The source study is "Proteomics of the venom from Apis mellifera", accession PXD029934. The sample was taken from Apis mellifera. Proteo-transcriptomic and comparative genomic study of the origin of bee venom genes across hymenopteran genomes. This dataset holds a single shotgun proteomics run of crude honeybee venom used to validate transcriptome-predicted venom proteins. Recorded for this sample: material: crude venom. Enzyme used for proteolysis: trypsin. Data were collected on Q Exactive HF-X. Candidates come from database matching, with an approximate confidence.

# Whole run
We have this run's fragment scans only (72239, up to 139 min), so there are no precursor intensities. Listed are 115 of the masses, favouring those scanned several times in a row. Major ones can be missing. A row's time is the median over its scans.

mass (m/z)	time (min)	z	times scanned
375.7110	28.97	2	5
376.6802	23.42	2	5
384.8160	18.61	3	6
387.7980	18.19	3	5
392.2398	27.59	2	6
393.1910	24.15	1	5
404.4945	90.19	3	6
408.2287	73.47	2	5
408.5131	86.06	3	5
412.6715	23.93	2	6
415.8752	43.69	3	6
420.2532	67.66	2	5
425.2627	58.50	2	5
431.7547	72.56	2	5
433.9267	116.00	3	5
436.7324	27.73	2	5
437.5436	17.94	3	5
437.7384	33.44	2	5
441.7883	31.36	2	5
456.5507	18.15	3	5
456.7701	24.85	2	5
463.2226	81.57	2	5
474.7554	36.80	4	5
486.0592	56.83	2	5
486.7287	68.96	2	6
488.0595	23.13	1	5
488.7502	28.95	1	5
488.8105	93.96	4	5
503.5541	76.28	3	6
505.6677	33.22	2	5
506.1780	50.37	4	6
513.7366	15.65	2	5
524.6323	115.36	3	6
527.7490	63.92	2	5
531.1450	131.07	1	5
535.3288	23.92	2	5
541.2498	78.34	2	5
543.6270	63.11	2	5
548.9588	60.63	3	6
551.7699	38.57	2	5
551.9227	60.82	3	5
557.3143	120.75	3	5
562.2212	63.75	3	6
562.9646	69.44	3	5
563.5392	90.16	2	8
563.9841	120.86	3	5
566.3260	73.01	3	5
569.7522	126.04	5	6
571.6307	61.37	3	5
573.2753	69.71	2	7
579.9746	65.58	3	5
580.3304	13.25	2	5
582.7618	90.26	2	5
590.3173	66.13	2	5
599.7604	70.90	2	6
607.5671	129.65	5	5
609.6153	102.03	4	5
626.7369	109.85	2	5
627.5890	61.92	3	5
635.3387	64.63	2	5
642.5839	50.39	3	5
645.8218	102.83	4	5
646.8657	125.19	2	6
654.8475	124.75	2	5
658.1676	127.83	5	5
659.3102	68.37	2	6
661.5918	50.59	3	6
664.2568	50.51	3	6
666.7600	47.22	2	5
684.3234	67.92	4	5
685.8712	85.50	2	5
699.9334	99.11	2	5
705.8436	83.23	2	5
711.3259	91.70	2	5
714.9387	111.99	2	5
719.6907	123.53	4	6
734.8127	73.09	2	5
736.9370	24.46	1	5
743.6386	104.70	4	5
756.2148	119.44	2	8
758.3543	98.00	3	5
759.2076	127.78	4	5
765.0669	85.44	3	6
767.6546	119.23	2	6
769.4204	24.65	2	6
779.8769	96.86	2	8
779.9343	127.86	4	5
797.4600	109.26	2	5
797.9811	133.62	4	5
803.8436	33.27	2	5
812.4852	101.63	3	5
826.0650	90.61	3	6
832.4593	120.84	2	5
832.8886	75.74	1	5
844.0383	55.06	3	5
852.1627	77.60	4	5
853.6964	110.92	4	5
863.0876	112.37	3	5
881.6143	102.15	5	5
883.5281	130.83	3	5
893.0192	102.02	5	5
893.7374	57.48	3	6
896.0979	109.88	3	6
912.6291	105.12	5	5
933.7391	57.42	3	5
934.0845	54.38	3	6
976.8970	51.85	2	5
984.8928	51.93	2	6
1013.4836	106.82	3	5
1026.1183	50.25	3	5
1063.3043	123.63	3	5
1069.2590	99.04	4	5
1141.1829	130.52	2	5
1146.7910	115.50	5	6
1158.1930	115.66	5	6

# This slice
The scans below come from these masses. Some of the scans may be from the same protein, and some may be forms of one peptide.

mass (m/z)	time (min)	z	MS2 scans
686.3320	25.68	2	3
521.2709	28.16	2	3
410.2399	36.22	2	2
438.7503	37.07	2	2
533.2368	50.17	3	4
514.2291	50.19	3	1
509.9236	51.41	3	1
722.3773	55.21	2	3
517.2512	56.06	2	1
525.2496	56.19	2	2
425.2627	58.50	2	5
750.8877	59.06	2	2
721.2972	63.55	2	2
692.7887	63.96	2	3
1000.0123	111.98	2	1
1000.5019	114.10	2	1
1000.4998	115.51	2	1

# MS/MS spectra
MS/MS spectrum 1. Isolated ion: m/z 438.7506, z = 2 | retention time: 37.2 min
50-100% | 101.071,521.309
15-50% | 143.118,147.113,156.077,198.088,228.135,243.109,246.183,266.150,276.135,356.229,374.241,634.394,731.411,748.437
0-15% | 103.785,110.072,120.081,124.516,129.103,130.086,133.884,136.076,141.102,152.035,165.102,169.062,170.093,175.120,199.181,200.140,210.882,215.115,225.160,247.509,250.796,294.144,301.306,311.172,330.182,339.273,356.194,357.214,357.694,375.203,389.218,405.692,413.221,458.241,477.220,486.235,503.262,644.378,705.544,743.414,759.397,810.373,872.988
Possible sequences: {"(+57.02)-ANIFQVK": "90%"}
Protein: Major royal jelly protein 9 (Mrjp9, A0A7M6W880)
Ions assigned:
m/z 101.071: a1
m/z 120.081: immonium F
m/z 129.103: y1-H2O
m/z 130.086: y1-NH3
m/z 147.113: y1
m/z 200.140: int NI-CO
m/z 215.115: a2
m/z 228.135: int NI
m/z 243.109: b2
m/z 246.183: y2
m/z 276.135: int FQ
m/z 356.194: b3
m/z 356.229: y3-H2O
m/z 357.214: y3-NH3
m/z 374.241: y3
m/z 375.203: int NIF
m/z 389.218: int IFQ
m/z 486.235: b4-NH3
m/z 503.262: b4
m/z 521.309: y4
m/z 634.394: y5
m/z 731.411: y6-NH3
m/z 748.437: y6

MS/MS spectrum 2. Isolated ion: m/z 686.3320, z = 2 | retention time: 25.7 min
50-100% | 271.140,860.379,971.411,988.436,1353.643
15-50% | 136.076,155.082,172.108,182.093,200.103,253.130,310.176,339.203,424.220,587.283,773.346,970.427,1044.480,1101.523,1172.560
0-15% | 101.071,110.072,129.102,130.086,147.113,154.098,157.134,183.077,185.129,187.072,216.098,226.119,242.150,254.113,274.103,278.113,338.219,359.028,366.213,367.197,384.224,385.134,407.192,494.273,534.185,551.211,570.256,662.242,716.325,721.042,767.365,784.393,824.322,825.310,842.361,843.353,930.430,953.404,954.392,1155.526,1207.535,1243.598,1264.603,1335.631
Possible sequences: {"QAAIQSGEYNYK": "99%"}
Protein: Major royal jelly protein 9 (Mrjp9, A0A7M6W880)
Ions assigned:
m/z 101.071: a1
m/z 129.102: y1-H2O
m/z 130.086: y1-NH3
m/z 136.076: immonium Y
m/z 147.113: y1
m/z 157.134: int AI-CO
m/z 172.108: a2
m/z 182.093: b2-H2O
m/z 183.077: b2-NH3
m/z 185.129: int AI
m/z 187.072: int GE
m/z 200.103: b2
m/z 216.098: int QS
m/z 242.150: int IQ
m/z 253.130: b3-H2O
m/z 254.113: b3-NH3
m/z 271.140: b3
m/z 274.103: int SGE
m/z 278.113: int YN
m/z 310.176: y2
m/z 366.213: b4-H2O
m/z 367.197: b4-NH3
m/z 384.224: b4
m/z 407.192: y3-NH3
m/z 424.220: y3
m/z 494.273: b5-H2O
m/z 570.256: y4-NH3
m/z 587.283: y4
m/z 716.325: y5
m/z 767.365: b8-H2O
m/z 773.346: y6
m/z 842.361: y7-H2O
m/z 843.353: y7-NH3
m/z 860.379: y7
m/z 930.430: b9-H2O
m/z 970.427: y8-H2O
m/z 971.411: y8-NH3
m/z 988.436: y8
m/z 1044.480: b10-H2O
m/z 1101.523: y9
m/z 1155.526: y10-NH3
m/z 1172.560: y10
m/z 1207.535: b11-H2O
m/z 1243.598: y11

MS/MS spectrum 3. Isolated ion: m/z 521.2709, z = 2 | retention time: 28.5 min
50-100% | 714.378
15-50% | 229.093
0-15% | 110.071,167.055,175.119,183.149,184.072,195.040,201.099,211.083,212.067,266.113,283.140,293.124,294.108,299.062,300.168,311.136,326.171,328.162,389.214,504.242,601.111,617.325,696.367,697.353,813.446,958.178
Possible sequences: {"NNVPIDVDR": "99%"}
Protein: Major royal jelly protein 9 (Mrjp9, A0A7M6W880)
Ions assigned:
m/z 175.119: y1
m/z 201.099: a2
m/z 211.083: b2-H2O
m/z 212.067: b2-NH3
m/z 229.093: b2
m/z 300.168: a3
m/z 311.136: b3-NH3
m/z 326.171: int PID
m/z 328.162: b3
m/z 389.214: y3
m/z 504.242: y4
m/z 617.325: y5
m/z 696.367: y6-H2O
m/z 697.353: y6-NH3
m/z 714.378: y6
m/z 813.446: y7

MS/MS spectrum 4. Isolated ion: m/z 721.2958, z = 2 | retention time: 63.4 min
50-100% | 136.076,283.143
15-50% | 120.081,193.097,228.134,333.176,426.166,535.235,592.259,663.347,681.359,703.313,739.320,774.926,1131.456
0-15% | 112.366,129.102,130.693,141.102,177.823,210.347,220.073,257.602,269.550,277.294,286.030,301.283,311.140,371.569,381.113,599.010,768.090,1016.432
Possible sequences: {"YFDYNFGSDE(+57.02)K": "40%"}
Protein: Major royal jelly protein 9 (Mrjp9, A0A7M6W880), if the peptide is right
Ions assigned:
m/z 120.081: immonium F
m/z 129.102: y1-H2O
m/z 136.076: immonium Y
m/z 283.143: a2
m/z 311.140: b2
m/z 333.176: y2
m/z 426.166: b3
m/z 535.235: y4
m/z 592.259: y5
m/z 739.320: y6
m/z 1016.432: y8
m/z 1131.456: y9

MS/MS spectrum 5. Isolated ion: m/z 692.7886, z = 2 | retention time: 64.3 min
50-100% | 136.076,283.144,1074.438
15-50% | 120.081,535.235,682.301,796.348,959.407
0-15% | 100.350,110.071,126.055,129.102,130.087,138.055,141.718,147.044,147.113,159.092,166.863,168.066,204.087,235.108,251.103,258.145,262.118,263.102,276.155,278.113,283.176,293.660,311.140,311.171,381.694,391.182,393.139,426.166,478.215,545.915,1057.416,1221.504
Possible sequences: {"YFDYNFGSDEK": "99%"}
Protein: Major royal jelly protein 9 (Mrjp9, A0A7M6W880)
Ions assigned:
m/z 120.081: immonium F
m/z 129.102: y1-H2O
m/z 130.087: y1-NH3
m/z 136.076: immonium Y
m/z 147.113: y1
m/z 235.108: int FD-CO
m/z 258.145: y2-H2O
m/z 262.118: int NF
m/z 263.102: int FD
m/z 276.155: y2
m/z 278.113: int YN
m/z 283.144: a2
m/z 311.140: b2
m/z 391.182: y3
m/z 393.139: int DYN
m/z 426.166: b3
m/z 478.215: y4
m/z 535.235: y5
m/z 682.301: y6
m/z 796.348: y7
m/z 959.407: y8
m/z 1057.416: y9-NH3
m/z 1074.438: y9
m/z 1221.504: y10

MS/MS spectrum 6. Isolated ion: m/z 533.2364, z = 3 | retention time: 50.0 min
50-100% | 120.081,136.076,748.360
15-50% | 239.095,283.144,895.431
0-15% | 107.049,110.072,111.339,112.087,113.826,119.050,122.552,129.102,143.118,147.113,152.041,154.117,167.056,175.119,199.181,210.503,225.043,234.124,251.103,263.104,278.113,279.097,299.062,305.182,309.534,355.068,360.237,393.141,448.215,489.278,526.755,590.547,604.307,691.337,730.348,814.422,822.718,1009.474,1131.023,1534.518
Relative to scan 5, the neutral mass is about 213.12 Da heavier. Moved by the same mass: that scan's y1 to 360.237 (y2 here), y2 to 489.278 (y3 here), y3 to 604.307 (y4 here), y4 to 691.337 (y5 here), y5 to 748.360 (y6 here).
Possible sequences: {"YFDYNFGSDEK(+57.02)R": "70%"}
Protein: Major royal jelly protein 9 (Mrjp9, A0A7M6W880), if the peptide is right
Ions assigned:
m/z 112.087: immonium R-NH3
m/z 120.081: immonium F
m/z 136.076: immonium Y
m/z 175.119: y1
m/z 251.103: int DY-CO
m/z 263.104: int FD
m/z 278.113: int YN
m/z 279.097: int DY
m/z 283.144: a2
m/z 360.237: y2
m/z 393.141: int DYN
m/z 448.215: y7^2
m/z 489.278: y3
m/z 604.307: y4
m/z 691.337: y5
m/z 730.348: y6-H2O
m/z 748.360: y6
m/z 895.431: y7
m/z 1009.474: y8

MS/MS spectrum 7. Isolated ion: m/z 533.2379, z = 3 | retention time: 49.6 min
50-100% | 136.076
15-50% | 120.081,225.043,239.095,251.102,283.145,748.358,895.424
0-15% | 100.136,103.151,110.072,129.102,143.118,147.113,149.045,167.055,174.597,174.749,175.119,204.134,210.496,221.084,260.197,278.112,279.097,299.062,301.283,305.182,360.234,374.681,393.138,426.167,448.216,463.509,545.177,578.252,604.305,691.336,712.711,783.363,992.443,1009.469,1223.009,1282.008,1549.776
Relative to scan 5, the neutral mass is about 213.13 Da heavier. Shared peaks include scan 5's b3. Moved by the same mass: that scan's y1 to 360.234 (y2 here), y3 to 604.305 (y4 here), y4 to 691.336 (y5 here), y5 to 748.358 (y6 here), y6 to 895.424 (y7 here).
Possible sequences: {"YFDYNFGSDEK(+57.02)R": "70%"}
Protein: Major royal jelly protein 9 (Mrjp9, A0A7M6W880), if the peptide is right
Ions assigned:
m/z 120.081: immonium F
m/z 136.076: immonium Y
m/z 175.119: y1
m/z 251.102: int DY-CO
m/z 278.112: int YN
m/z 279.097: int DY
m/z 283.145: a2
m/z 360.234: y2
m/z 374.681: y6^2
m/z 393.138: int DYN
m/z 426.167: b3
m/z 448.216: y7^2
m/z 578.252: y9-NH3^2
m/z 604.305: y4
m/z 691.336: y5
m/z 748.358: y6
m/z 895.424: y7
m/z 992.443: y8-NH3
m/z 1009.469: y8

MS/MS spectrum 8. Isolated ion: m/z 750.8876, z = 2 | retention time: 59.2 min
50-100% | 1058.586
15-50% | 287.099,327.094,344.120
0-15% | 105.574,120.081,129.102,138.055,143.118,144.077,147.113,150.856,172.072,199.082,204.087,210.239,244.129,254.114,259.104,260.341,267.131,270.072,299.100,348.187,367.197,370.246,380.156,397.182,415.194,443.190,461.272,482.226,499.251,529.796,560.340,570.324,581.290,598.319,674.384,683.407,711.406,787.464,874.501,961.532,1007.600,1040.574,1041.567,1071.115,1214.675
Possible sequences: {"(+57.02)-NDGVPSSLNVISNK": "70%", "ND(+57.02)GVPSSLNVISNK": "15%"}
Protein: Major royal jelly protein 9 (Mrjp9, A0A7M6W880)
Ions assigned (top candidate):
m/z 129.102: y1-H2O
m/z 144.077: a1
m/z 147.113: y1
m/z 172.072: b1
m/z 244.129: y2-NH3
m/z 259.104: a2
m/z 270.072: b2-NH3
m/z 287.099: b2
m/z 327.094: b3-NH3
m/z 344.120: b3
m/z 348.187: y3
m/z 415.194: a4
m/z 443.190: b4
m/z 461.272: y4
m/z 499.251: int PSSLN
m/z 529.796: y10^2
m/z 560.340: y5
m/z 570.324: y11-H2O^2
m/z 598.319: int PSSLNV
m/z 674.384: y6
m/z 787.464: y7
m/z 874.501: y8
m/z 961.532: y9
m/z 1040.574: y10-H2O
m/z 1041.567: y10-NH3
m/z 1058.586: y10
m/z 1214.675: y12

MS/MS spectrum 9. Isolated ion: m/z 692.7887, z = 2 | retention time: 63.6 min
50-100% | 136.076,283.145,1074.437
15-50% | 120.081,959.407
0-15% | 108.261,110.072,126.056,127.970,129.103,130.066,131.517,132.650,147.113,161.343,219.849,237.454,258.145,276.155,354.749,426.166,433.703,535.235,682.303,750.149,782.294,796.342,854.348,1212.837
Same precursor as scan 5. Shared peaks include that scan's b3, y1, y2, y5, y6, y7, y8 and y9.
Possible sequences: {"YFDYNFGSDEK": "99%"}
Protein: Major royal jelly protein 9 (Mrjp9, A0A7M6W880)
Ions assigned:
m/z 120.081: immonium F
m/z 129.103: y1-H2O
m/z 136.076: immonium Y
m/z 147.113: y1
m/z 258.145: y2-H2O
m/z 276.155: y2
m/z 283.145: a2
m/z 426.166: b3
m/z 535.235: y5
m/z 682.303: y6
m/z 796.342: y7
m/z 959.407: y8
m/z 1074.437: y9

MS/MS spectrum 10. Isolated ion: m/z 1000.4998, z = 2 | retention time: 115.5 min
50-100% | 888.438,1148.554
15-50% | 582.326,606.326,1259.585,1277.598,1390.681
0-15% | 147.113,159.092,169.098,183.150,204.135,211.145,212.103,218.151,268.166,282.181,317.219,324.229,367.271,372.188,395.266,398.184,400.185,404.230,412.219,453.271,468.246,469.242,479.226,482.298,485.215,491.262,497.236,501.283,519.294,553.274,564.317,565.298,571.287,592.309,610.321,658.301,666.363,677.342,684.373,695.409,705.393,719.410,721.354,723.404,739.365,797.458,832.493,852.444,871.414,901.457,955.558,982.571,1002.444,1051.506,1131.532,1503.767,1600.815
Possible sequences: {"IGN(+0.98)GGPLLEPYPNWSWAK": "95%"}
Protein: Major royal jelly protein 9 (Mrjp9, A0A7M6W880)
Ions assigned:
m/z 147.113: y1
m/z 159.092: immonium W
m/z 183.150: int PL-CO
m/z 211.145: int PL
m/z 212.103: int PN
m/z 218.151: y2
m/z 268.166: int GPL
m/z 324.229: int PLL
m/z 372.188: a5
m/z 398.184: int PNW
m/z 400.185: b5
m/z 404.230: y3
m/z 453.271: int PLLE
m/z 469.242: a6
m/z 479.226: b6-H2O
m/z 485.215: int PNWS
m/z 491.262: y4
m/z 497.236: b6
m/z 582.326: a7
m/z 592.309: b7-H2O
m/z 610.321: b7
m/z 658.301: int PYPNW
m/z 677.342: y5
m/z 695.409: a8
m/z 705.393: b8-H2O
m/z 723.404: b8
m/z 852.444: b9
m/z 871.414: y7-NH3
m/z 888.438: y7
m/z 1051.506: y8
m/z 1131.532: y9-NH3
m/z 1148.554: y9
m/z 1259.585: y10-H2O
m/z 1277.598: y10
m/z 1390.681: y11
m/z 1503.767: y12
m/z 1600.815: y13

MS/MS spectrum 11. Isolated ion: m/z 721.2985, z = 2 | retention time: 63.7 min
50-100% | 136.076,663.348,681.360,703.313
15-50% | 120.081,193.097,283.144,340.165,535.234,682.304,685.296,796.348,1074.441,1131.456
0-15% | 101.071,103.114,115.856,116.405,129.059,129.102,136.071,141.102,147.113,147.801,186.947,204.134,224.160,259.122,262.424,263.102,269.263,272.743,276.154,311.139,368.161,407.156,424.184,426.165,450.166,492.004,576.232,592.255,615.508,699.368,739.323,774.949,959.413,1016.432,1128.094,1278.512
Possible sequences: {"YFD(+57.02)YNFGSDEK": "50%", "YFDYNFGSD(+57.02)EK": "10%", "(+57.02)-YFDYNFGSDEK": "5%"}
Protein: Major royal jelly protein 9 (Mrjp9, A0A7M6W880), if the peptide is right
Ions assigned (top candidate):
m/z 120.081: immonium F
m/z 129.102: y1-H2O
m/z 136.076: immonium Y
m/z 147.113: y1
m/z 276.154: y2
m/z 283.144: a2
m/z 311.139: b2
m/z 407.156: int FGSD
m/z 535.234: y5
m/z 682.304: y6
m/z 796.348: y7
m/z 959.413: y8
m/z 1131.456: y9
m/z 1278.512: y10

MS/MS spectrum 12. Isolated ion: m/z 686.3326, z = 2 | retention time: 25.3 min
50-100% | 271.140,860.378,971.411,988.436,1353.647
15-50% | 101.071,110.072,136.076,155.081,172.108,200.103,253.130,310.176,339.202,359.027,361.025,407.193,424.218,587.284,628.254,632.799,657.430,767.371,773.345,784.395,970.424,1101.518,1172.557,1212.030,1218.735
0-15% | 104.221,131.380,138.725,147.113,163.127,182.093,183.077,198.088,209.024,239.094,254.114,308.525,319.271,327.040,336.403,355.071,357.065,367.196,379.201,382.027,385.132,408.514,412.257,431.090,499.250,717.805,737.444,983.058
Same precursor as scan 2 and at about the same time. Recurring here: that scan's y2, y3, y4, y6, y7, y8, y9 and y10.
Possible sequences: {"QAAIQSGEYNYK": "99%"}
Protein: Major royal jelly protein 9 (Mrjp9, A0A7M6W880)
Ions assigned:
m/z 101.071: a1
m/z 136.076: immonium Y
m/z 147.113: y1
m/z 172.108: a2
m/z 182.093: b2-H2O
m/z 183.077: b2-NH3
m/z 200.103: b2
m/z 253.130: b3-H2O
m/z 254.114: b3-NH3
m/z 271.140: b3
m/z 310.176: y2
m/z 367.196: b4-NH3
m/z 407.193: y3-NH3
m/z 424.218: y3
m/z 587.284: y4
m/z 767.371: b8-H2O
m/z 773.345: y6
m/z 860.378: y7
m/z 970.424: y8-H2O
m/z 971.411: y8-NH3
m/z 988.436: y8
m/z 1101.518: y9
m/z 1172.557: y10

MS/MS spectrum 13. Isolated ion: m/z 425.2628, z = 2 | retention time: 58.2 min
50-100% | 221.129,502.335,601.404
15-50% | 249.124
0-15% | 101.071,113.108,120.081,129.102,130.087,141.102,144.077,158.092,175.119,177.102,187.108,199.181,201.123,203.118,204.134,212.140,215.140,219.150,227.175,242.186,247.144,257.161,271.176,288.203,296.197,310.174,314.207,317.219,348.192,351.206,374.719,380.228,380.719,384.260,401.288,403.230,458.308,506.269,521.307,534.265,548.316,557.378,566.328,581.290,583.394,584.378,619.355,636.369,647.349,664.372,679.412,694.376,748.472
Possible sequences: {"TFVTILR": "98%"}
Protein: Major royal jelly protein 9 (Mrjp9, A0A7M6W880) (or a close relative)
Ions assigned:
m/z 120.081: immonium F
m/z 158.092: y1-NH3
m/z 175.119: y1
m/z 199.181: int IL-CO
m/z 201.123: int VT
m/z 215.140: int TI
m/z 219.150: int FV-CO
m/z 221.129: a2
m/z 227.175: int IL
m/z 247.144: int FV
m/z 249.124: b2
m/z 271.176: y2-NH3
m/z 288.203: y2
m/z 296.197: int VTI-H2O
m/z 314.207: int VTI
m/z 348.192: b3
m/z 384.260: y3-NH3
m/z 401.288: y3
m/z 502.335: y4
m/z 583.394: y5-H2O
m/z 584.378: y5-NH3
m/z 601.404: y5
m/z 748.472: y6

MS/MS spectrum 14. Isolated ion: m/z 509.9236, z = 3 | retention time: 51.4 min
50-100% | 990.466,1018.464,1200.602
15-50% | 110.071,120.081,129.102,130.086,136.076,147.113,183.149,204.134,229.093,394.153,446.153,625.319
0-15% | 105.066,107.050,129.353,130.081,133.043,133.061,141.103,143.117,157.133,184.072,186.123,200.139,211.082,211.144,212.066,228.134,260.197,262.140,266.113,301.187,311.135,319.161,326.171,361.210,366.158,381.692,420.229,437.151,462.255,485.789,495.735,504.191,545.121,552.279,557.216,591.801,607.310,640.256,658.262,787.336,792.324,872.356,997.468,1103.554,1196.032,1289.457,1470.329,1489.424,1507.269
Relative to scan 3, this peptide measures about 486.22 Da heavier. Shared peaks include scan 3's b2. Moved by the same mass: scan 3's y4 to 990.466 (y8 here), y5 to 1103.554 (y9 here), y6 to 1200.602 (y10 here).
Possible sequences: {"NNVPIDVDRWN(+0.98)GK": "98%"}
Protein: Major royal jelly protein 9 (Mrjp9, A0A7M6W880)
Ions assigned:
m/z 129.102: y1-H2O
m/z 130.086: y1-NH3
m/z 147.113: y1
m/z 186.123: y2-H2O
m/z 204.134: y2
m/z 211.082: b2-H2O
m/z 212.066: b2-NH3
m/z 229.093: b2
m/z 311.135: b3-NH3
m/z 319.161: y3
m/z 326.171: int PID
m/z 495.735: y8^2
m/z 552.279: y9^2
m/z 591.801: y10-H2O^2
m/z 990.466: y8
m/z 1103.554: y9
m/z 1200.602: y10

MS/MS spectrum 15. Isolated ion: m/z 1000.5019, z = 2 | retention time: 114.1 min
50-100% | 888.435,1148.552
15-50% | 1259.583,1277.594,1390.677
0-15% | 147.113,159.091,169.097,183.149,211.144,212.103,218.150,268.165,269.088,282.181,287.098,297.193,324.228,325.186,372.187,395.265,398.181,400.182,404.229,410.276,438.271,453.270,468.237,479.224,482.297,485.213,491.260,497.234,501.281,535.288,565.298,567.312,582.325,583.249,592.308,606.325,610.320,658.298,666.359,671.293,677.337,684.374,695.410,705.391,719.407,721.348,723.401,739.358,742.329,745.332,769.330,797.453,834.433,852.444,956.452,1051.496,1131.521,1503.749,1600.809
Same precursor as scan 10. The peaks in common include that scan's y5, y7, y8, y9, y10, y11, y12 and y13.
Possible sequences: {"IGN(+0.98)GGPLLEPYPNWSWAK": "95%"}
Protein: Major royal jelly protein 9 (Mrjp9, A0A7M6W880)
Ions assigned:
m/z 147.113: y1
m/z 159.091: immonium W
m/z 183.149: int PL-CO
m/z 211.144: int PL
m/z 212.103: int PN
m/z 218.150: y2
m/z 268.165: int GPL
m/z 287.098: int GN(+0.98)GG
m/z 324.228: int PLL
m/z 325.186: int GGPL
m/z 372.187: a5
m/z 398.181: int PNW
m/z 400.182: b5
m/z 404.229: y3
m/z 453.270: int PLLE
m/z 479.224: b6-H2O
m/z 485.213: int PNWS
m/z 491.260: y4
m/z 497.234: b6
m/z 582.325: a7
m/z 592.308: b7-H2O
m/z 610.320: b7
m/z 658.298: int PYPNW
m/z 671.293: int PNWSW
m/z 677.337: y5
m/z 695.410: a8
m/z 705.391: b8-H2O
m/z 723.401: b8
m/z 742.329: int PNWSWA
m/z 745.332: int PYPNWS
m/z 834.433: b9-H2O
m/z 852.444: b9
m/z 888.435: y7
m/z 1051.496: y8
m/z 1131.521: y9-NH3
m/z 1148.552: y9
m/z 1259.583: y10-H2O
m/z 1277.594: y10
m/z 1390.677: y11
m/z 1503.749: y12
m/z 1600.809: y13

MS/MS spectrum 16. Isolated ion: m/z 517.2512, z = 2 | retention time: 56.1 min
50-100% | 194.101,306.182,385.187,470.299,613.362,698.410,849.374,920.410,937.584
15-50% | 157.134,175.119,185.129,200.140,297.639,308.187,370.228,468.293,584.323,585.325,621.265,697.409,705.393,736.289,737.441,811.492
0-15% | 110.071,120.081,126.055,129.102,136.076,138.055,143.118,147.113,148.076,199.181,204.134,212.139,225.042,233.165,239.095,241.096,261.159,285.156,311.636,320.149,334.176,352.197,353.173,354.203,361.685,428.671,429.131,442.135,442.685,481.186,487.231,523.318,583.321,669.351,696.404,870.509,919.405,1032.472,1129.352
Possible sequences: {"IAIDEW(+15.99)DR": "70%"}
Protein: Major royal jelly protein 9 (Mrjp9, A0A7M6W880), if the peptide is right
Ions assigned:
m/z 157.134: a2
m/z 175.119: y1
m/z 185.129: b2
m/z 621.265: y4
m/z 736.289: y5
m/z 849.374: y6
m/z 920.410: y7

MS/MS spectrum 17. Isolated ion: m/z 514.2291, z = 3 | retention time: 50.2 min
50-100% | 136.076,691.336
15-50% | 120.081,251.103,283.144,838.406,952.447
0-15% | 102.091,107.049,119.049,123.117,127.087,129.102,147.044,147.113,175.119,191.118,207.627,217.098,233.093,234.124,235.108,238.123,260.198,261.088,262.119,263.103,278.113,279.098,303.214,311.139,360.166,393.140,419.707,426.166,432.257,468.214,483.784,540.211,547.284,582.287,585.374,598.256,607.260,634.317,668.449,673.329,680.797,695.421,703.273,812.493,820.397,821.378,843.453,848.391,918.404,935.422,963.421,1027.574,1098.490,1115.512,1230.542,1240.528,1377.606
Compared with scan 9, the neutral mass is about 156.10 Da heavier. Recurring here: that scan's b3. Shifted by that mass: that scan's y1 to 303.214 (y2 here), y2 to 432.257 (y3 here), y5 to 691.336 (y6 here), y6 to 838.406 (y7 here), y7 to 952.447 (y8 here).
Possible sequences: {"YFDYNFGSDEKR": "99%"}
Protein: Major royal jelly protein 9 (Mrjp9, A0A7M6W880)
Ions assigned:
m/z 120.081: immonium F
m/z 136.076: immonium Y
m/z 175.119: y1
m/z 207.627: y3-H2O^2
m/z 234.124: int NF-CO
m/z 235.108: int FD-CO
m/z 251.103: int DY-CO
m/z 262.119: int NF
m/z 263.103: int FD
m/z 278.113: int YN
m/z 279.098: int DY
m/z 283.144: a2
m/z 303.214: y2
m/z 311.139: b2
m/z 393.140: int DYN
m/z 419.707: y7^2
m/z 426.166: b3
m/z 432.257: y3
m/z 468.214: y8-NH3^2
m/z 540.211: int FDYN
m/z 547.284: y4
m/z 607.260: y10-NH3^2
m/z 634.317: y5
m/z 673.329: y6-H2O
m/z 680.797: y11-NH3^2
m/z 691.336: y6
m/z 703.273: b5
m/z 820.397: y7-H2O
m/z 821.378: y7-NH3
m/z 838.406: y7
m/z 935.422: y8-NH3
m/z 952.447: y8
m/z 1098.490: y9-NH3
m/z 1115.512: y9
m/z 1230.542: y10
m/z 1377.606: y11

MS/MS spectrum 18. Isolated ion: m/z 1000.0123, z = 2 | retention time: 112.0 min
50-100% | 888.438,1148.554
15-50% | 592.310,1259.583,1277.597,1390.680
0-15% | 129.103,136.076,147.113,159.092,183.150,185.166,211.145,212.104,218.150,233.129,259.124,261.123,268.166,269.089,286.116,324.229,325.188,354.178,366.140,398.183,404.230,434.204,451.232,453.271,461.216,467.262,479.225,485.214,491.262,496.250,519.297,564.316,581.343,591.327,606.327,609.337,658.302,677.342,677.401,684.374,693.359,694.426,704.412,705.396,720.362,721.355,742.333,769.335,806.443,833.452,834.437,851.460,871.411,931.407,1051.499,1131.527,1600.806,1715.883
Relative to scan 10, the neutral mass is about 0.98 Da lighter. Shared peaks include that scan's y4, y5, y7, y8, y9, y10, y11 and y13. Shifted by that mass: scan 10's b6 to 496.250, b7 to 609.337, b9 to 851.460.
Possible sequences: {"IGNGGPLLEPYPNWSWAK": "99%"}
Protein: Major royal jelly protein 9 (Mrjp9, A0A7M6W880)
Ions assigned:
m/z 129.103: y1-H2O
m/z 136.076: immonium Y
m/z 147.113: y1
m/z 159.092: immonium W
m/z 183.150: int PL-CO
m/z 211.145: int PL
m/z 212.104: int PN
m/z 218.150: y2
m/z 233.129: int PY-CO
m/z 261.123: int PY
m/z 268.166: int GPL
m/z 286.116: int GNGG
m/z 324.229: int PLL
m/z 325.188: int GGPL
m/z 398.183: int PNW
m/z 404.230: y3
m/z 453.271: int PLLE
m/z 479.225: b6-NH3
m/z 485.214: int PNWS
m/z 491.262: y4
m/z 496.250: b6
m/z 581.343: a7
m/z 591.327: b7-H2O
m/z 592.310: b7-NH3
m/z 609.337: b7
m/z 658.302: int PYPNW
m/z 677.342: y5
m/z 704.412: b8-H2O
m/z 705.396: b8-NH3
m/z 742.333: int PNWSWA
m/z 833.452: b9-H2O
m/z 834.437: b9-NH3
m/z 851.460: b9
m/z 871.411: y7-NH3
m/z 888.438: y7
m/z 1051.499: y8
m/z 1131.527: y9-NH3
m/z 1148.554: y9
m/z 1259.583: y10-H2O
m/z 1277.597: y10
m/z 1390.680: y11
m/z 1600.806: y13

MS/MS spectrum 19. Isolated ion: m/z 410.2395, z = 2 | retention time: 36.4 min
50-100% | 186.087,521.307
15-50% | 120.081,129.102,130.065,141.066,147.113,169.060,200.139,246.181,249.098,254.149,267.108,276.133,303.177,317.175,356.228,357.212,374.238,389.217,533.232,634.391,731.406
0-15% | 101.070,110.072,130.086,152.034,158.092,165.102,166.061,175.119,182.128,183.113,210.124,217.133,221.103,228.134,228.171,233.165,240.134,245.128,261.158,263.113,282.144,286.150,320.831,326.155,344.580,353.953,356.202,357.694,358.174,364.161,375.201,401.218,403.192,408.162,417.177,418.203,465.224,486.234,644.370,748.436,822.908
Compared with scan 1, the neutral mass is about 57.02 Da lighter. Recurring here: that scan's y1, y2, y3, y4, y5 and y6. Moved by the same mass: that scan's b2 to 186.087.
Possible sequences: {"ANIFQVK": "99%"}
Protein: Major royal jelly protein 9 (Mrjp9, A0A7M6W880)
Ions assigned:
m/z 101.070: immonium Q
m/z 120.081: immonium F
m/z 129.102: y1-H2O
m/z 130.086: y1-NH3
m/z 147.113: y1
m/z 158.092: a2
m/z 169.060: b2-NH3
m/z 186.087: b2
m/z 200.139: int NI-CO
m/z 228.134: int NI
m/z 228.171: y2-H2O
m/z 246.181: y2
m/z 261.158: y4^2
m/z 276.133: int FQ
m/z 282.144: b3-NH3
m/z 356.228: y3-H2O
m/z 357.212: y3-NH3
m/z 374.238: y3
m/z 375.201: int NIF
m/z 389.217: int IFQ
m/z 521.307: y4
m/z 634.391: y5
m/z 731.406: y6-NH3
m/z 748.436: y6

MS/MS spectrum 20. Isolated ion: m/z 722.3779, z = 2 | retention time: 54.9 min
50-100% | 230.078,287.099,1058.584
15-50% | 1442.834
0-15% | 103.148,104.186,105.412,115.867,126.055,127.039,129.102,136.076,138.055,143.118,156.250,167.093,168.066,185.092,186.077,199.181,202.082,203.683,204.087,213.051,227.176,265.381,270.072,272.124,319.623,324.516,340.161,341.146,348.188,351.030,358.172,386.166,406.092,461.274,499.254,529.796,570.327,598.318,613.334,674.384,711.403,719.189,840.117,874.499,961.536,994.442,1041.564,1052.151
Possible sequences: {"NDGVPSSLNVISNK": "99%"}
Protein: Major royal jelly protein 9 (Mrjp9, A0A7M6W880)
Ions assigned:
m/z 129.102: y1-H2O
m/z 185.092: int PS
m/z 202.082: a2
m/z 213.051: b2-NH3
m/z 230.078: b2
m/z 270.072: b3-NH3
m/z 272.124: int DGV
m/z 287.099: b3
m/z 348.188: y3
m/z 358.172: a4
m/z 386.166: b4
m/z 461.274: y4
m/z 499.254: int PSSLN
m/z 529.796: y10^2
m/z 570.327: y11-H2O^2
m/z 598.318: int PSSLNV
m/z 674.384: y6
m/z 874.499: y8
m/z 961.536: y9
m/z 1041.564: y10-NH3
m/z 1058.584: y10

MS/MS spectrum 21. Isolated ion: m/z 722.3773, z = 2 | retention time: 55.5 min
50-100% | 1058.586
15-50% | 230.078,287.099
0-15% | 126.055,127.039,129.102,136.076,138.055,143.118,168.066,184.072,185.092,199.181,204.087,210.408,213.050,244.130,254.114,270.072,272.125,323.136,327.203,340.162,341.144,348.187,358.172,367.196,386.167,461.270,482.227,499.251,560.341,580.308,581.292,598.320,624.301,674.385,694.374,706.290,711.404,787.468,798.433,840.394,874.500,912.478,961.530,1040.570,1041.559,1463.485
The same precursor as scan 20. Shared peaks include that scan's b3, b4, y3, y4, y6, y8, y9 and y10.
Possible sequences: {"NDGVPSSLNVISNK": "99%"}
Protein: Major royal jelly protein 9 (Mrjp9, A0A7M6W880)
Ions assigned:
m/z 129.102: y1-H2O
m/z 185.092: int PS
m/z 213.050: b2-NH3
m/z 230.078: b2
m/z 244.130: y2-NH3
m/z 270.072: b3-NH3
m/z 272.125: int DGV
m/z 287.099: b3
m/z 327.203: int LNV
m/z 348.187: y3
m/z 358.172: a4
m/z 386.167: b4
m/z 461.270: y4
m/z 499.251: int PSSLN
m/z 560.341: y5
m/z 598.320: int PSSLNV
m/z 674.385: y6
m/z 787.468: y7
m/z 874.500: y8
m/z 961.530: y9
m/z 1040.570: y10-H2O
m/z 1041.559: y10-NH3
m/z 1058.586: y10

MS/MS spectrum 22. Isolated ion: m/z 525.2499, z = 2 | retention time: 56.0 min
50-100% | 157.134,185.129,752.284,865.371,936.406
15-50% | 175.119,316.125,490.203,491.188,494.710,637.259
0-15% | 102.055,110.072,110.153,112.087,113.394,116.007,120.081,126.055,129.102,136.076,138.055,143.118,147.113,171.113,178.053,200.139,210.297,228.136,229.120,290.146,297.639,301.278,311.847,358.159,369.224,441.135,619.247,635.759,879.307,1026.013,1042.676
Possible sequences: {"IAIDEW(+31.99)DR": "90%"}
Protein: Major royal jelly protein 9 (Mrjp9, A0A7M6W880)
Ions assigned:
m/z 102.055: immonium E
m/z 112.087: immonium R-NH3
m/z 157.134: a2
m/z 175.119: y1
m/z 185.129: b2
m/z 229.120: int ID
m/z 290.146: y2
m/z 358.159: int IDE
m/z 490.203: y3-H2O
m/z 491.188: y3-NH3
m/z 619.247: y4-H2O
m/z 637.259: y4
m/z 752.284: y5
m/z 865.371: y6
m/z 936.406: y7

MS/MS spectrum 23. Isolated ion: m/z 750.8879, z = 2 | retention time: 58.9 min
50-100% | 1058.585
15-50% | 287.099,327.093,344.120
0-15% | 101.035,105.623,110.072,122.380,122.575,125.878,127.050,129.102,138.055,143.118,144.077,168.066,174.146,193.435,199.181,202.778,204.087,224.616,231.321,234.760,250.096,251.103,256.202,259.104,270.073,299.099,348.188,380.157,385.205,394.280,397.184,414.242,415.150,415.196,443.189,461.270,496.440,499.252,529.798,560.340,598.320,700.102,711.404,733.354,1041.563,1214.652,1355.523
Possible sequences: {"ND(+57.02)GVPSSLNVISNK": "20%", "(+57.02)-NDGVPSSLNVISNK": "15%"}
Protein: Major royal jelly protein 9 (Mrjp9, A0A7M6W880), if the peptide is right
Ions assigned (top candidate):
m/z 129.102: y1-H2O
m/z 259.104: a2
m/z 270.073: b2-NH3
m/z 287.099: b2
m/z 327.093: b3-NH3
m/z 344.120: b3
m/z 348.188: y3
m/z 385.205: int PSSL
m/z 415.196: a4
m/z 443.189: b4
m/z 461.270: y4
m/z 499.252: int PSSLN
m/z 529.798: y10^2
m/z 560.340: y5
m/z 598.320: int PSSLNV
m/z 1041.563: y10-NH3
m/z 1058.585: y10

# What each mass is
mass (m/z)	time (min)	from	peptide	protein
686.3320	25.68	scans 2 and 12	QAAIQSGEYNYK	Mrjp9
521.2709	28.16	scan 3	NNVPIDVDR	Mrjp9
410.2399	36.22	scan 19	ANIFQVK	Mrjp9
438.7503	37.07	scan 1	(+57.02)-ANIFQVK	Mrjp9
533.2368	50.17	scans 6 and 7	YFDYNFGSDEK(+57.02)R (uncertain)	Mrjp9, if the peptide is right
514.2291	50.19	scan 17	YFDYNFGSDEKR	Mrjp9
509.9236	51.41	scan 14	NNVPIDVDRWN(+0.98)GK	Mrjp9
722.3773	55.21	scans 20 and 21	NDGVPSSLNVISNK	Mrjp9
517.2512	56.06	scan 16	IAIDEW(+15.99)DR (uncertain)	Mrjp9, if the peptide is right
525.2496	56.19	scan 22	IAIDEW(+31.99)DR	Mrjp9
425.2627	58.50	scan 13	TFVTILR	Mrjp9 (or a close relative)
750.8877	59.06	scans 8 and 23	(+57.02)-NDGVPSSLNVISNK (site uncertain)	Mrjp9
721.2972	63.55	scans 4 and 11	YFD(+57.02)YNFGSDEK (only a guess)	Mrjp9, if the peptide is right
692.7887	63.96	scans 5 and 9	YFDYNFGSDEK	Mrjp9
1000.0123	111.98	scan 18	IGNGGPLLEPYPNWSWAK	Mrjp9
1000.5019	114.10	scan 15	IGN(+0.98)GGPLLEPYPNWSWAK	Mrjp9
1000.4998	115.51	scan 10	IGN(+0.98)GGPLLEPYPNWSWAK	Mrjp9

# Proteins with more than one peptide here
- Scans 1, 2, 3, 5, 8, 9, 10, 12, 13, 14, 15, 17, 18, 19, 20, 21 and 22: 10 peptides of Major royal jelly protein 9 (Mrjp9, A0A7M6W880). These scans cover residues 29-35, 40-115 and 128-135 of its 423 residues. 1 of the peptides could also come from a close relative. Scans 4, 6, 7, 11, 16 and 23 may belong here too.